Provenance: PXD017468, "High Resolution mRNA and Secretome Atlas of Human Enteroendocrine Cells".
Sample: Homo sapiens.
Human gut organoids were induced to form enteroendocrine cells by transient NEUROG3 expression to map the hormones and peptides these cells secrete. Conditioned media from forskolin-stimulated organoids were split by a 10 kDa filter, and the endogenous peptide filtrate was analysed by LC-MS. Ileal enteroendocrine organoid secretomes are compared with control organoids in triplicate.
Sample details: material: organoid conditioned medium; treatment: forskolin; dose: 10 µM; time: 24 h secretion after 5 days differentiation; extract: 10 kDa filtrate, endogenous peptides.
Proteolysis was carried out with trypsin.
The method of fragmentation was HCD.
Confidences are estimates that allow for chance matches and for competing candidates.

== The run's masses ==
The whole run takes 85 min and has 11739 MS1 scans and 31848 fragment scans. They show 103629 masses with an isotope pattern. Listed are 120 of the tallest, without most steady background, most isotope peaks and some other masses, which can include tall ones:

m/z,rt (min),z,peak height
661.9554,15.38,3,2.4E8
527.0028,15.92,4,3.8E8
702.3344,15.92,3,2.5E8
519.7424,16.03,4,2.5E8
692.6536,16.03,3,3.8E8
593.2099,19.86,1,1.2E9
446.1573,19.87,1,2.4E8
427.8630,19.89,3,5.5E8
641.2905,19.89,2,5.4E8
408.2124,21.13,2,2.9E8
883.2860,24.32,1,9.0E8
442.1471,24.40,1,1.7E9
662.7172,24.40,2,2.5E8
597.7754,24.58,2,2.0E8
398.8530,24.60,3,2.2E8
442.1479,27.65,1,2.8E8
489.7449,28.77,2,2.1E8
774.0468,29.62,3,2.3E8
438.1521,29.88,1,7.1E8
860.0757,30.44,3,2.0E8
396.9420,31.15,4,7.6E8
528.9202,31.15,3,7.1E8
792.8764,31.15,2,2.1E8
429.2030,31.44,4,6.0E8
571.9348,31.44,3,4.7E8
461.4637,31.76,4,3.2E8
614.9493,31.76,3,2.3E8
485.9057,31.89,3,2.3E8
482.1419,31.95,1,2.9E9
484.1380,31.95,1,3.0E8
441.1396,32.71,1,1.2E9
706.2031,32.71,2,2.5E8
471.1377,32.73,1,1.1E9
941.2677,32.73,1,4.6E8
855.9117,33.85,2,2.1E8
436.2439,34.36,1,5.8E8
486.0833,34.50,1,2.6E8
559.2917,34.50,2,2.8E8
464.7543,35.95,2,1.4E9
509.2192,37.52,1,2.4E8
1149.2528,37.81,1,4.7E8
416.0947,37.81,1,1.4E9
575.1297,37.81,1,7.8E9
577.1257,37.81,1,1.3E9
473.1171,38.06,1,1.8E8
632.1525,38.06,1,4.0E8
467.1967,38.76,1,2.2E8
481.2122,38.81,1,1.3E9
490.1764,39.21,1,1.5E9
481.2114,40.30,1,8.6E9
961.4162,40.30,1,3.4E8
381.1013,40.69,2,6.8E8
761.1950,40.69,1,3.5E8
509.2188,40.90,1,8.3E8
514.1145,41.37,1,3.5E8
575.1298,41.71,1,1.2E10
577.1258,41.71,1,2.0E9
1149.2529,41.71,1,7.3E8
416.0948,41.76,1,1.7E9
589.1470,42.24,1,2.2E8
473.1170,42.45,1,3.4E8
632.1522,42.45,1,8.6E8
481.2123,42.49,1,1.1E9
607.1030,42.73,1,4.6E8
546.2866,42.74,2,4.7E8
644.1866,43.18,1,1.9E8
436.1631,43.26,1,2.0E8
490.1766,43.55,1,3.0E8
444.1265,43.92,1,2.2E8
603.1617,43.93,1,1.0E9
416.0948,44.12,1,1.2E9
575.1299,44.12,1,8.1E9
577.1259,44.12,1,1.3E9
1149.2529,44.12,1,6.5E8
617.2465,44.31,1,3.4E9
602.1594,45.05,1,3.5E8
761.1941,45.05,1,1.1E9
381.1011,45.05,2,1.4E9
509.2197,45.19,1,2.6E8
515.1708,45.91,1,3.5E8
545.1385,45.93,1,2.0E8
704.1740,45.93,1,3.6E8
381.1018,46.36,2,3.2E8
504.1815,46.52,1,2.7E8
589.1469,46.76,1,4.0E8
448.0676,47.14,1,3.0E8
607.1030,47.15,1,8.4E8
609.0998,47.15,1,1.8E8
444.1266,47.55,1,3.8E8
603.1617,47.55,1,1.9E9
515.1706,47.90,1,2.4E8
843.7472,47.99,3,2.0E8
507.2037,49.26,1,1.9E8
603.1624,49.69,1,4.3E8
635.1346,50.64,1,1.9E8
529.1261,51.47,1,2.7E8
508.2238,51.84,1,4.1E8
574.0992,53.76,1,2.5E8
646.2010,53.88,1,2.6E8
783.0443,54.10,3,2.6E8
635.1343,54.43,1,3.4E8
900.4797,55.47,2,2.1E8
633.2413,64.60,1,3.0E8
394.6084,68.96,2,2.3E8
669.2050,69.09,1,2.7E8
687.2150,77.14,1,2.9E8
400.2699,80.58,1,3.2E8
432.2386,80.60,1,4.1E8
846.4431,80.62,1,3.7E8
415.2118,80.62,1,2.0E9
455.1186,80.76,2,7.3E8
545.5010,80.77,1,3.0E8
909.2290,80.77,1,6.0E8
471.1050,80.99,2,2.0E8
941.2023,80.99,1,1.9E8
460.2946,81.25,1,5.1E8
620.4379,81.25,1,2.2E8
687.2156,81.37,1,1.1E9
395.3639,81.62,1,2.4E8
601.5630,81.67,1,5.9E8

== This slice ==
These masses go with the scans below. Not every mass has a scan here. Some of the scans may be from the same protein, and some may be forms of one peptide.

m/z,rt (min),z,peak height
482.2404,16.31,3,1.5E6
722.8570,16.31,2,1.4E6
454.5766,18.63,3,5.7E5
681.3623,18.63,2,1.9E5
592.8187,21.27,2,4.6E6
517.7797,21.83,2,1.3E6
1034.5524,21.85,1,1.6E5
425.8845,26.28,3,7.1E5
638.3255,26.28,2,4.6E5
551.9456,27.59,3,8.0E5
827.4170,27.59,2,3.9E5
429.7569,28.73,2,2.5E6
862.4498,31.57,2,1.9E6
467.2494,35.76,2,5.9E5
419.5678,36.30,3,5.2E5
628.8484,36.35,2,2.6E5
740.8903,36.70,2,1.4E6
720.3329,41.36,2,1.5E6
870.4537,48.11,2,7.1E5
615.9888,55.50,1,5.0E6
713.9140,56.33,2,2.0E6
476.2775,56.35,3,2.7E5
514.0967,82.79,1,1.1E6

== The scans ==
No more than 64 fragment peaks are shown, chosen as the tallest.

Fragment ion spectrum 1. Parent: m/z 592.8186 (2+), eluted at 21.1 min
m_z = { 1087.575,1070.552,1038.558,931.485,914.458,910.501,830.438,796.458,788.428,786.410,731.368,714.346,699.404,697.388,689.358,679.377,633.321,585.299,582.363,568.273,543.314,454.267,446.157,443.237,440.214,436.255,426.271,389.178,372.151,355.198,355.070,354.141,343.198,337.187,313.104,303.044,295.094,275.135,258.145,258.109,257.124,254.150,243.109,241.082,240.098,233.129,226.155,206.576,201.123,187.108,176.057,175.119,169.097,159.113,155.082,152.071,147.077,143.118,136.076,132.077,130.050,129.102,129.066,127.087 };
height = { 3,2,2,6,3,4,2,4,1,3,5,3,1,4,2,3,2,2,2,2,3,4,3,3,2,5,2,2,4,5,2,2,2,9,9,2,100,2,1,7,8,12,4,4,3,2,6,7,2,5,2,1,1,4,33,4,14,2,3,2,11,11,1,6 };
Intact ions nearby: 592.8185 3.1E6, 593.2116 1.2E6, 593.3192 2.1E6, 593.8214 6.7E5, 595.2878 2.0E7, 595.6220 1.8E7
Labelled peaks: 147.077 [y1 +Q], 275.135 [y2 +Q], 389.178 [y3 +N], 731.368 [y6 +KDV], 830.438 [y7 +V], 931.485 [y8 +T], 1087.575 [y10 +GV], 155.082 [b2 +PG], 254.150 [b3 +V], 355.198 [b4 +T], 454.267 [b5 +V], 582.363 [b6 +K], 697.388 [b7 +D], 796.458 [b8 +V], 910.501 [b9 +N], 1038.558 [b10 +Q], 129.066 [y1-H2O], 130.050 [y1-NH3], 257.124 [y2-H2O], 258.109 [y2-NH3], 372.151 [y3-NH3], 714.346 [y6-NH3], 914.458 [y8-NH3], 1070.552 [y10-NH3], 337.187 [b4-H2O], 436.255 [b5-H2O], 679.377 [b7-H2O], 127.087 [a2], 226.155 [a3], 426.271 [a5], 201.123 [VT internal], 243.109 [NQ internal], 258.145 [GVT internal], 343.198 [VKD internal]
Proposed peptides:
* PGVTVKDVNQQ (0.99)

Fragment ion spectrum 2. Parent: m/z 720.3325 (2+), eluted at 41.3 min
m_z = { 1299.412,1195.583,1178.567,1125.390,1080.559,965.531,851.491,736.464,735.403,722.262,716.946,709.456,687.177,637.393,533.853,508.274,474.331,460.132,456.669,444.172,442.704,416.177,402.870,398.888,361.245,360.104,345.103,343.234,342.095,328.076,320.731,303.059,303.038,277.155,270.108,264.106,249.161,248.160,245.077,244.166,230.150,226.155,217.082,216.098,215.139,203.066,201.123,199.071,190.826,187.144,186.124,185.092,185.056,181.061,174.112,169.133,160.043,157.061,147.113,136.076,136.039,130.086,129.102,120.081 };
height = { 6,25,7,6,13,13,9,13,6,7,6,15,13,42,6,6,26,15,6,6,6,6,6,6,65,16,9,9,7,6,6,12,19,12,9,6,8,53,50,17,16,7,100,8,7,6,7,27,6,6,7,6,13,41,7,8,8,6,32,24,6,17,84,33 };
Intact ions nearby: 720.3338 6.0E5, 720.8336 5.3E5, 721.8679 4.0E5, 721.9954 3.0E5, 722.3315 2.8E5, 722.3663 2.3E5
Labelled peaks: 147.113 [y1 +K], 248.160 [y2 +T], 361.245 [y3 +L], 474.331 [y4 +I], 637.393 [y5 +Y], 736.464 [y6 +V], 851.491 [y7 +D], 965.531 [y8 +N], 1080.559 [y9 +D], 1195.583 [y10 +D], 245.077 [b2 +DE], 360.104 [b3 +D], 129.102 [y1-H2O], 130.086 [y1-NH3], 230.150 [y2-H2O], 343.234 [y3-H2O], 1178.567 [y10-NH3], 342.095 [b3-H2O], 687.177 [b6-NH3], 217.082 [a2], 187.144 [LT-CO internal], 215.139 [LT internal], 249.161 [YI-CO internal], 277.155 [YI internal], 345.103 [DDN internal], 444.172 [DNDV internal], 460.132 [DDND internal], 136.076 [imm. Y]
Proposed peptides:
* DEDDNDVYILTK (0.99)

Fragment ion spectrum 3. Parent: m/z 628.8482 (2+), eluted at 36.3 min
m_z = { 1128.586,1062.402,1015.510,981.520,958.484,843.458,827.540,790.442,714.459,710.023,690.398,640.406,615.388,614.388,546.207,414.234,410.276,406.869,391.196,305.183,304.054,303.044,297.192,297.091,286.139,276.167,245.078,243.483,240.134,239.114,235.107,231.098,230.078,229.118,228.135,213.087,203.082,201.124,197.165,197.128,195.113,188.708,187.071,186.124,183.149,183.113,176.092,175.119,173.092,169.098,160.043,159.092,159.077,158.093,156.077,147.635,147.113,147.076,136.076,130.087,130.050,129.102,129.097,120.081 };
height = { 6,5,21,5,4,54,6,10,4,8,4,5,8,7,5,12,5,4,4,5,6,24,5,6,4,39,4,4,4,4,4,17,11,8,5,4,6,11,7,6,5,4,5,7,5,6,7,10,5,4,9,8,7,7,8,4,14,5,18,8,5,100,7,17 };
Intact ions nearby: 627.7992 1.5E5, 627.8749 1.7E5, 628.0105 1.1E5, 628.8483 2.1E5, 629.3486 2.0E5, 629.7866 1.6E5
Labelled peaks: 175.119 [y1 +R], 276.167 [y2 +T], 391.196 [y3 +D], 843.458 [y7], 958.484 [y8 +D], 1015.510 [y9 +G], 1128.586 [y10 +I], 414.234 [b4], 981.520 [b9], 158.093 [y1-NH3], 286.139 [IGD internal]
Proposed peptides:
* KIGDPLLEDTR (0.99)

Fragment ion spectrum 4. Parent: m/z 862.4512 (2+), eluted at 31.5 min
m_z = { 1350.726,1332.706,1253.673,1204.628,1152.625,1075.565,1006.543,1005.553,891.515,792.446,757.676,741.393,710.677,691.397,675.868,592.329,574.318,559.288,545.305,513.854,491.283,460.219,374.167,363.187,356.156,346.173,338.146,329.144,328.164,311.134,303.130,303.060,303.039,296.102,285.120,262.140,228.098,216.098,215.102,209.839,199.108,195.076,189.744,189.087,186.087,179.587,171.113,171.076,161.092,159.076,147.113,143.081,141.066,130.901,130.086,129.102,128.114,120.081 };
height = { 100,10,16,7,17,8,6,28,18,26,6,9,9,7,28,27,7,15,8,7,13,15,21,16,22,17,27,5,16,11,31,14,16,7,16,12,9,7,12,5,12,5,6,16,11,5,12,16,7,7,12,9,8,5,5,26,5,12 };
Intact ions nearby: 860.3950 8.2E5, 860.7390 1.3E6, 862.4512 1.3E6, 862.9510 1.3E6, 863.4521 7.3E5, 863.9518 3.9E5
Labelled peaks: 147.113 [y1 +K], 262.140 [y2 +D], 363.187 [y3 +T], 491.283 [y4 +K], 592.329 [y5 +T], 691.397 [y6 +V], 792.446 [y7 +T], 891.515 [y8 +V], 1005.553 [y9 +N], 1152.625 [y10 +F], 1253.673 [y11 +T], 1350.726 [y12 +P], 675.868 [y12++], 189.087 [b2 +ST], 303.130 [b4 +GG], 374.167 [b5 +A], 129.102 [y1-H2O], 130.086 [y1-NH3], 574.318 [y5-H2O], 1332.706 [y12-H2O], 171.076 [b2-H2O], 228.098 [b3-H2O], 285.120 [b4-H2O], 356.156 [b5-H2O], 161.092 [a2], 346.173 [a5], 141.066 [TG-H2O internal], 159.076 [TG internal], 171.113 [PT-CO internal], 186.087 [GGA internal], 199.108 [PT internal], 216.098 [TGG internal], 460.219 [PTFN internal], 559.288 [PTFNV internal], 120.081 [imm. F]
Proposed peptides:
* STGGAPTFNVTVTKTDK (0.99)

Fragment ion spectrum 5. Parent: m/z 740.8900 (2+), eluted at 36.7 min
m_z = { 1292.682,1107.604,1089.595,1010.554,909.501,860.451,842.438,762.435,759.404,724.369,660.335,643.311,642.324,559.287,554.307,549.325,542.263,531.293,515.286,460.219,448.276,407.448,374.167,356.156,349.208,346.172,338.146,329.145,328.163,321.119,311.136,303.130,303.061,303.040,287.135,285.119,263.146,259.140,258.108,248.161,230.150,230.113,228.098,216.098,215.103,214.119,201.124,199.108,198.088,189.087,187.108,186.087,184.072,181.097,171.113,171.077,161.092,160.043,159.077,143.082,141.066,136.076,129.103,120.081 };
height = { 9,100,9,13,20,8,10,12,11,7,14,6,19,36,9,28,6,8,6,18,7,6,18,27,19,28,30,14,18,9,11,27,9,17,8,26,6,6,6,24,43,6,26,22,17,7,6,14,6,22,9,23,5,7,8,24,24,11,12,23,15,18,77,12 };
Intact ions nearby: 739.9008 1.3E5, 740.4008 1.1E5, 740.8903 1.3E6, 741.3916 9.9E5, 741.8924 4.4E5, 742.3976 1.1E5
Compared with scan 4, this peptide measures about 243.12 Da lighter. Recurring here: that scan's b2, b4 and b5. Moved by the same mass: that scan's y4 to 248.161 (y2 here), y5 to 349.208 (y3 here), y6 to 448.276 (y4 here), y7 to 549.325 (y5 here), y9 to 762.435 (y7 here).
Labelled peaks: 248.161 [y2 +KT], 349.208 [y3 +T], 448.276 [y4 +V], 549.325 [y5 +T], 762.435 [y7 +NV], 909.501 [y8 +F], 1010.554 [y9 +T], 1107.604 [y10 +P], 554.307 [y10++], 1292.682 [y13 +GGA], 189.087 [b2 +ST], 303.130 [b4 +GG], 374.167 [b5 +A], 230.150 [y2-H2O], 1089.595 [y10-H2O], 171.077 [b2-H2O], 228.098 [b3-H2O], 285.119 [b4-H2O], 356.156 [b5-H2O], 161.092 [a2], 346.172 [a5], 141.066 [TG-H2O internal], 159.077 [TG internal], 171.113 [PT-CO internal], 181.097 [PT-H2O internal], 186.087 [GGA internal], 198.088 [TGG-H2O internal], 199.108 [PT internal], 201.124 [VT internal], 214.119 [NV internal], 216.098 [TGG internal], 287.135 [TGGA internal], 460.219 [PTFN internal], 559.287 [PTFNV internal], 660.335 [PTFNVT internal], 120.081 [imm. F]
Proposed peptides:
* STGGAPTFNVTVTKT (0.99)

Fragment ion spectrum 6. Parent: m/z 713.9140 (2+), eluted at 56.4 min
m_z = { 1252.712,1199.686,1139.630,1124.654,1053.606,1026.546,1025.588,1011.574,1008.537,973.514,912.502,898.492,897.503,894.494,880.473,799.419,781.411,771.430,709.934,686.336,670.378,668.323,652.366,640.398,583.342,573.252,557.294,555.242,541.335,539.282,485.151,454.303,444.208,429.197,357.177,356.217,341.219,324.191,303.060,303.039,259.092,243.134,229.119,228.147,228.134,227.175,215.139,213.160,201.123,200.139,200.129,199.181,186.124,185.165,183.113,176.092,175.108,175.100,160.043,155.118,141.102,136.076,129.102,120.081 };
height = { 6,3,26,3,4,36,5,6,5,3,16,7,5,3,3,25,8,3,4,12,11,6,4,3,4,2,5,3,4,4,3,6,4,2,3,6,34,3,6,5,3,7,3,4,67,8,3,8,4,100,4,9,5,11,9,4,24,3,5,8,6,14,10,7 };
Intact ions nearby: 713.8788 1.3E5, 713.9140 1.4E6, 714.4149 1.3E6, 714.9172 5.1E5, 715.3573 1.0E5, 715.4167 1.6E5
Labelled peaks: 175.108 [y2 +VG], 973.514 [y9], 1199.686 [y11 +IL], 228.134 [b2 +NI], 341.219 [b3 +I], 454.303 [b4 +L], 583.342 [b5 +E], 897.503 [b8 +EGK], 1026.546 [b9 +E], 1139.630 [b10 +I], 1252.712 [b11 +L], 640.398 [y6-H2O], 324.191 [b3-NH3], 880.473 [b8-NH3], 1008.537 [b9-H2O], 200.139 [a2], 185.165 [LV-CO internal], 186.124 [GK internal], 199.181 [II-CO internal], 213.160 [LV internal], 215.139 [LE-CO internal], 227.175 [II internal], 243.134 [LE internal], 259.092 [EE internal], 356.217 [ILE internal], 429.197 [LEEG internal], 444.208 [EEGK internal]
Proposed peptides:
* NIILEEGKEILVG (0.99)

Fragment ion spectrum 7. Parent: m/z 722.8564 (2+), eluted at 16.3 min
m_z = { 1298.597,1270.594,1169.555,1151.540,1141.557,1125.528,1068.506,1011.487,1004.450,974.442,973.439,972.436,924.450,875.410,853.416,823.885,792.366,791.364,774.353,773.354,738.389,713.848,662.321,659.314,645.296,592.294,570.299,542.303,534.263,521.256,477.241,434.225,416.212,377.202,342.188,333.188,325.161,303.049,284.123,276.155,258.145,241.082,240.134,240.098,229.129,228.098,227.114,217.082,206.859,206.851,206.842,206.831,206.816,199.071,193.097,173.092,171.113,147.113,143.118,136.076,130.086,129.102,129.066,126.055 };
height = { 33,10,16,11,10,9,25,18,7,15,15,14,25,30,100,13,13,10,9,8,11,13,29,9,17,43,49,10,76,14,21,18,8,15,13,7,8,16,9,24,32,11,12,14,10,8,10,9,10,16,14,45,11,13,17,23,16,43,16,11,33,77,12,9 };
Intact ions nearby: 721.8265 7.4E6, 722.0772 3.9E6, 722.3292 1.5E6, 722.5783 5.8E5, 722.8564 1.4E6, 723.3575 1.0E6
Labelled peaks: 147.113 [y1 +K], 276.155 [y2 +E], 377.202 [y3 +T], 434.225 [y4 +G], 521.256 [y5 +S], 592.294 [y6 +A], 875.410 [y9 +PAD], 1004.450 [y10 +E], 342.188 [b4], 570.299 [b6 +VE], 738.389 [b8 +PA], 853.416 [b9 +D], 924.450 [b10 +A], 1011.487 [b11 +S], 1068.506 [b12 +G], 1169.555 [b13 +T], 1298.597 [b14 +E], 129.102 [y1-H2O], 130.086 [y1-NH3], 258.145 [y2-H2O], 416.212 [y4-H2O], 325.161 [b4-NH3], 1151.540 [b13-H2O], 542.303 [a6], 1141.557 [a13], 1270.594 [a14], 713.848 [precursor-H2O++], 129.066 [GA internal], 284.123 [PAD internal]
Proposed peptides:
* GGARVEPADASGTEK (0.99)

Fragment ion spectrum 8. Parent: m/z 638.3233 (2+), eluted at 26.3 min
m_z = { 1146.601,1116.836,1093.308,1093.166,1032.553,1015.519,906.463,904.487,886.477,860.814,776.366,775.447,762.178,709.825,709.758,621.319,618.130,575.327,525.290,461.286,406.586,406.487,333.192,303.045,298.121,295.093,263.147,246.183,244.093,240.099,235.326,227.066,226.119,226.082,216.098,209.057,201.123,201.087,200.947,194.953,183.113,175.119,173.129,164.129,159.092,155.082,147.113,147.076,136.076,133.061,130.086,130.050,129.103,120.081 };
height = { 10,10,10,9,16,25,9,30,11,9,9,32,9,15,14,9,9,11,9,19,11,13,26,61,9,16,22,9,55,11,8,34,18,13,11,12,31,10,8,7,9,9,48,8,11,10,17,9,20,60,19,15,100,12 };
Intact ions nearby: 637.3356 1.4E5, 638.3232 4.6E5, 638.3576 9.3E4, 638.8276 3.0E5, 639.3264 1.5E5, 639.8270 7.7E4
Labelled peaks: 147.113 [y1 +K], 333.192 [y2 +W], 461.286 [y3 +K], 575.327 [y4 +N], 775.447 [y6 +SL], 904.487 [y7 +E], 1032.553 [y8 +Q], 244.093 [b2 +DQ], 129.103 [y1-H2O], 130.086 [y1-NH3], 886.477 [y7-H2O], 1015.519 [y8-NH3], 226.082 [b2-H2O], 227.066 [b2-NH3], 216.098 [a2], 159.092 [imm. W]
Proposed peptides:
* DQQESLNKWK (0.99)

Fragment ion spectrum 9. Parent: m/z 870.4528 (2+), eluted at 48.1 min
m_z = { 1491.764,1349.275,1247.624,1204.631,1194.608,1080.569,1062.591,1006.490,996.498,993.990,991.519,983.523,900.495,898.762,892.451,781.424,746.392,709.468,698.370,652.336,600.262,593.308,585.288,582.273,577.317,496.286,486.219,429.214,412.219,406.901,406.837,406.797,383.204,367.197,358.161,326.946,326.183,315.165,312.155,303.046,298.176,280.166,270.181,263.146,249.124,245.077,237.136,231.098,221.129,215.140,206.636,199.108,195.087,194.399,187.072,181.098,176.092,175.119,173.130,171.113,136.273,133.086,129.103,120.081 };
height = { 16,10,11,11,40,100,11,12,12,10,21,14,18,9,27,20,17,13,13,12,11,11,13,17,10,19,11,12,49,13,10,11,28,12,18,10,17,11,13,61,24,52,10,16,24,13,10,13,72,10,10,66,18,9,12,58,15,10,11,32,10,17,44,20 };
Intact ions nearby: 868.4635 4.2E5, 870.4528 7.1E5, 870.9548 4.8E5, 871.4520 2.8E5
Labelled peaks: 326.183 [y3 +HVA], 383.204 [y4 +G], 496.286 [y5 +I], 781.424 [y8 +GEV], 983.523 [y10 +TT], 1080.569 [y11 +P], 1194.608 [y12 +N], 1491.764 [y15 +PTV], 746.392 [y15++], 249.124 [b2 +TF], 171.113 [y2-H2O], 429.214 [b4-H2O], 221.129 [a2], 270.181 [VIG internal], 280.166 [PTV-H2O internal], 298.176 [PTV internal], 315.165 [TVN internal], 412.219 [PTVN internal], 486.219 [PTTGE internal], 585.288 [PTTGEV internal], 120.081 [imm. F]
Proposed peptides:
* TFPTVNPTTGEVIGHVA (0.99)

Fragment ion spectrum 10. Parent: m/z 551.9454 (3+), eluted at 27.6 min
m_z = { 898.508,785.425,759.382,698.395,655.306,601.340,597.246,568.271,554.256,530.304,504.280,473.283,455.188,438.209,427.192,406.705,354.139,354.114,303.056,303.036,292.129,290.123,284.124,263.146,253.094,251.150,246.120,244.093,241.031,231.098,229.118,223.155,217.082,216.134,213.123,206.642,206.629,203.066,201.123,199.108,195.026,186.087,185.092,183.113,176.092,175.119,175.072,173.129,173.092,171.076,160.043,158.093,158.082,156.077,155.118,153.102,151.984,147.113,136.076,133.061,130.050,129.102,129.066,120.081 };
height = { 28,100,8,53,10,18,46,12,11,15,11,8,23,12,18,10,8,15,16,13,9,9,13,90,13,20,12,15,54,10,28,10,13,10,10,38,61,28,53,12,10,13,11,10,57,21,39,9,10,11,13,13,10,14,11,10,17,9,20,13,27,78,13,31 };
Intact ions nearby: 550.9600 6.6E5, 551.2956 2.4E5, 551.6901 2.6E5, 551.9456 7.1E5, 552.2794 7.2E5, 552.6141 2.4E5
Labelled peaks: 175.119 [y1 +R], 473.283 [y4 +NIA], 530.304 [y5 +G], 601.340 [y6 +A], 698.395 [y7 +P], 785.425 [y8 +S], 898.508 [y9 +I], 203.066 [b2 +DS], 158.093 [y1-NH3], 284.124 [b3-H2O], 175.072 [a2], 354.139 [TDH internal], 455.188 [TTDH internal]
Proposed peptides:
* DSVTTDHISPAGNIAR (0.99)

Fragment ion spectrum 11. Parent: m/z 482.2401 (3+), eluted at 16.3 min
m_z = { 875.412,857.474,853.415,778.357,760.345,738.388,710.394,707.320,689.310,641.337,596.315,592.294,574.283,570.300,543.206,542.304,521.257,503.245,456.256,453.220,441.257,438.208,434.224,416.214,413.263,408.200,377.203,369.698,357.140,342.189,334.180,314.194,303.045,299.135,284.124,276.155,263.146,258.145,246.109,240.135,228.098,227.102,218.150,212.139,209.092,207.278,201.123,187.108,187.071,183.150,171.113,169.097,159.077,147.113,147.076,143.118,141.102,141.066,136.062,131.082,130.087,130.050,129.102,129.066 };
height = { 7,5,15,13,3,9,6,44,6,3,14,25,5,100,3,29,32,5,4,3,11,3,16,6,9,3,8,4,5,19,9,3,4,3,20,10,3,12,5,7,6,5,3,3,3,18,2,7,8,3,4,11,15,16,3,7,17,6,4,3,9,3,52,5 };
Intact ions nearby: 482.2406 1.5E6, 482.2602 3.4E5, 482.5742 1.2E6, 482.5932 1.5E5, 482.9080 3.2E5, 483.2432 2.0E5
Same neutral mass as scan 7, in a different charge state and at about the same time. Shared peaks include scan 7's b9, y1, y2, y3, y4, y5, y6 and y9.
Labelled peaks: 147.113 [y1 +K], 276.155 [y2 +E], 377.203 [y3 +T], 434.224 [y4 +G], 521.257 [y5 +S], 592.294 [y6 +A], 707.320 [y7 +D], 778.357 [y8 +A], 875.412 [y9 +P], 438.208 [y9++], 342.189 [b4], 441.257 [b5 +V], 570.300 [b6 +E], 334.180 [b7++ +P], 738.388 [b8 +A], 369.698 [b8++], 853.415 [b9 +D], 129.102 [y1-H2O], 130.087 [y1-NH3], 258.145 [y2-H2O], 416.214 [y4-H2O], 503.245 [y5-H2O], 574.283 [y6-H2O], 689.310 [y7-H2O], 760.345 [y8-H2O], 314.194 [a4], 413.263 [a5], 542.304 [a6], 710.394 [a8], 129.066 [GA internal], 131.082 [AS-CO internal], 141.066 [AS-H2O internal], 141.102 [PA-CO internal], 159.077 [AS internal], 169.097 [PA internal], 187.071 [AD internal], 209.092 [EP-H2O internal], 227.102 [EP internal], 228.098 [SGT-H2O internal], 246.109 [SGT internal], 284.124 [PAD internal], 456.256 [ARVE internal]
Proposed peptides:
* GGARVEPADASGTEK (0.99)

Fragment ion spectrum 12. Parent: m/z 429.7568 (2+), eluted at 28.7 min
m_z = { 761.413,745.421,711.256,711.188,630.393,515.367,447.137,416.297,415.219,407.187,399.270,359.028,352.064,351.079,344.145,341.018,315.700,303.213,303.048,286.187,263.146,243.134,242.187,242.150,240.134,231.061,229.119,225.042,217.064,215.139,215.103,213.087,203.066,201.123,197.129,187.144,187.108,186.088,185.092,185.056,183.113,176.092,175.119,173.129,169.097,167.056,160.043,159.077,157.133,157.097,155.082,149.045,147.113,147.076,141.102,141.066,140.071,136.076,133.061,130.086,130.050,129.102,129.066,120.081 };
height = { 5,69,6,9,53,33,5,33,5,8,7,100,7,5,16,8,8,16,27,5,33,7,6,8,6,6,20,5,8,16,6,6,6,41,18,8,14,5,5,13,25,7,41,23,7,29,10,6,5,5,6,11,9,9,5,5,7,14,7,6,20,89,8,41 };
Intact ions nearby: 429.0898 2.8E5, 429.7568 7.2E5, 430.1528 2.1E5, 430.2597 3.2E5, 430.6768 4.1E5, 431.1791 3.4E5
Labelled peaks: 175.119 [y1 +R], 303.213 [y2 +K], 416.297 [y3 +I], 515.367 [y4 +V], 630.393 [y5 +D], 315.700 [y5++], 745.421 [y6 +D], 229.119 [b2 +LD], 344.145 [b3 +D], 286.187 [y2-NH3], 399.270 [y3-NH3], 201.123 [a2]
Proposed peptides:
* LDDVIKR (0.99)

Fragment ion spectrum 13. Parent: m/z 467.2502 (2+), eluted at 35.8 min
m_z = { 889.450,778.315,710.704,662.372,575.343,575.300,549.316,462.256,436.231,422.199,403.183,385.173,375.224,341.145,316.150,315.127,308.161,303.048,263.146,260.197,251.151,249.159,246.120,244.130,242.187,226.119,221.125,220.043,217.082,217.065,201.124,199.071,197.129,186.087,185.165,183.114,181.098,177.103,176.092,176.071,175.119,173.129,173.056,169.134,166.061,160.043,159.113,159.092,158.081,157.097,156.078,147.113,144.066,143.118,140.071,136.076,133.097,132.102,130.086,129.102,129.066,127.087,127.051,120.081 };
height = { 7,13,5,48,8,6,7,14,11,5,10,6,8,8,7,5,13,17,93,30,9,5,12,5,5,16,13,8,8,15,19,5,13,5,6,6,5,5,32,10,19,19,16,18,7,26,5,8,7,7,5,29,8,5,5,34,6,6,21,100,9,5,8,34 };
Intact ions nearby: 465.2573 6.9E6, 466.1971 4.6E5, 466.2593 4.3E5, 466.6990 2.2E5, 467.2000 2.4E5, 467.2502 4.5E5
Labelled peaks: 147.113 [y1 +K], 260.197 [y2 +L], 375.224 [y3 +D], 462.256 [y4 +S], 575.343 [y5 +I], 662.372 [y6 +S], 173.056 [b2 +DG], 129.102 [y1-H2O], 130.086 [y1-NH3], 242.187 [y2-H2O], 341.145 [b4-H2O], 244.130 [a3]
Proposed peptides:
* DGVSISDLK (0.99)

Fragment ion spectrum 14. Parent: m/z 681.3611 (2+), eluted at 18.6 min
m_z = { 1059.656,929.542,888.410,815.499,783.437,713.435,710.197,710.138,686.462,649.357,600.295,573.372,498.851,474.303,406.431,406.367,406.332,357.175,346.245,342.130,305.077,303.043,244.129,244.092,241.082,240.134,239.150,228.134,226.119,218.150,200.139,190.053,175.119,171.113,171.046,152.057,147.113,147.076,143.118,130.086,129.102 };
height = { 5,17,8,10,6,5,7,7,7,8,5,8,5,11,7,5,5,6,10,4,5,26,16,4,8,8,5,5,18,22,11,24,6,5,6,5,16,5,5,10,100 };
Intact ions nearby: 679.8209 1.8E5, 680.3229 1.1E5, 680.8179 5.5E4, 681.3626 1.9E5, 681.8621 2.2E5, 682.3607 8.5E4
Labelled peaks: 147.113 [y1 +K], 218.150 [y2 +A], 346.245 [y3 +K], 474.303 [y4 +Q], 573.372 [y5 +V], 686.462 [y6 +L], 815.499 [y7 +E], 929.542 [y8 +N], 190.053 [b1 +[+42.0106]-M[+15.9949]], 305.077 [b2 +D], 888.410 [b7], 129.102 [y1-H2O], 130.086 [y1-NH3], 200.139 [y2-H2O], 241.082 [b2-CH4SO], 649.357 [precursor-CH4SO++], 357.175 [NEL internal]
Proposed peptides:
* [+42.0106]-M[+15.9949]DKNELVQKAK (0.99)

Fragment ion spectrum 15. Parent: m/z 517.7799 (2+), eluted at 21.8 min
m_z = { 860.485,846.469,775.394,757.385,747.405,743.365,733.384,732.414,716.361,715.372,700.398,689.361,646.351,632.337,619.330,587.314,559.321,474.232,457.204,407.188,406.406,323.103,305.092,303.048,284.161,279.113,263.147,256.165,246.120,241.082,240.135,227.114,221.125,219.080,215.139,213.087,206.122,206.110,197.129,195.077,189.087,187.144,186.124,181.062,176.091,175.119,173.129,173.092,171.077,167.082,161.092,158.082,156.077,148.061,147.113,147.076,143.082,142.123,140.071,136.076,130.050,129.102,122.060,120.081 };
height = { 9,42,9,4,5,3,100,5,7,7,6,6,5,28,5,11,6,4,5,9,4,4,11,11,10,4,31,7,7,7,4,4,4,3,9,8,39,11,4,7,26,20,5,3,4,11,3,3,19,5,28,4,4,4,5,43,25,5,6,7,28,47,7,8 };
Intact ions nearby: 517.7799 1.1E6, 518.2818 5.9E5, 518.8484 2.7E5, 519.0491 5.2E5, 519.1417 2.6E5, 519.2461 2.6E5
Labelled peaks: 147.076 [y1 +Q], 632.337 [y5], 733.384 [y6 +T], 846.469 [y7 +I], 189.087 [b2 +ST], 646.351 [b6], 775.394 [b7 +E], 130.050 [y1-NH3], 715.372 [y6-H2O], 716.361 [y6-NH3], 171.077 [b2-H2O], 284.161 [b3-H2O], 757.385 [b7-H2O], 161.092 [a2], 187.144 [TI-CO internal], 197.129 [TI-H2O internal], 215.139 [TI internal], 474.232 [TSRE internal]
Proposed peptides:
* STITSREIQ (0.99)

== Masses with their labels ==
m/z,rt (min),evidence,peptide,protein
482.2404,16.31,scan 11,GGARVEPADASGTEK,ALDH9A1
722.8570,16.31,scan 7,GGARVEPADASGTEK,ALDH9A1
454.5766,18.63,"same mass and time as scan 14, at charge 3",[+42.0106]-M[+15.9949]DKNELVQKAK,YWHAZ
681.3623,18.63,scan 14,[+42.0106]-M[+15.9949]DKNELVQKAK,YWHAZ
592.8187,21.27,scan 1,PGVTVKDVNQQ,RPS19
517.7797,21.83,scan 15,STITSREIQ,H2BC9 (or a close relative)
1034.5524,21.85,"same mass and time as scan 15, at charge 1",STITSREIQ,H2BC9 (or a close relative)
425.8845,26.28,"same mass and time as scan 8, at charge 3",DQQESLNKWK,SSB
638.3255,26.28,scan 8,DQQESLNKWK,SSB
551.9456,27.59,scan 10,DSVTTDHISPAGNIAR,ACO1
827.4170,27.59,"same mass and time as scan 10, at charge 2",DSVTTDHISPAGNIAR,ACO1
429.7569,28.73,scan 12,LDDVIKR,ALDH1A1 (or a close relative)
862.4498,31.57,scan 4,STGGAPTFNVTVTKTDK,PFN1
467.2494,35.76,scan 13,DGVSISDLK,RPA1
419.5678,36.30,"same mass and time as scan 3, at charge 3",KIGDPLLEDTR,ALDH9A1
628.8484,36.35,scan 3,KIGDPLLEDTR,ALDH9A1
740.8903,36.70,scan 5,STGGAPTFNVTVTKT,PFN1
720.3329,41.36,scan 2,DEDDNDVYILTK,IPO5
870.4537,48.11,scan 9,TFPTVNPTTGEVIGHVA,ALDH1B1
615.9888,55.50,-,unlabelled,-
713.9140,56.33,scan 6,NIILEEGKEILVG,CFL1
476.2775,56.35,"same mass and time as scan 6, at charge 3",NIILEEGKEILVG,CFL1
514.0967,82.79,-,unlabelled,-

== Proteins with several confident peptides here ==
- Scans 3, 7 and 11: 2 peptides of 4-trimethylaminobutyraldehyde dehydrogenase (ALDH9A1, P49189). These scans cover residues 16-30 and 316-326 of its 494 residues.
- Scans 4 and 5: 2 peptides of Profilin-1 (PFN1, P07737). These scans cover residues 92-108 of its 140 residues.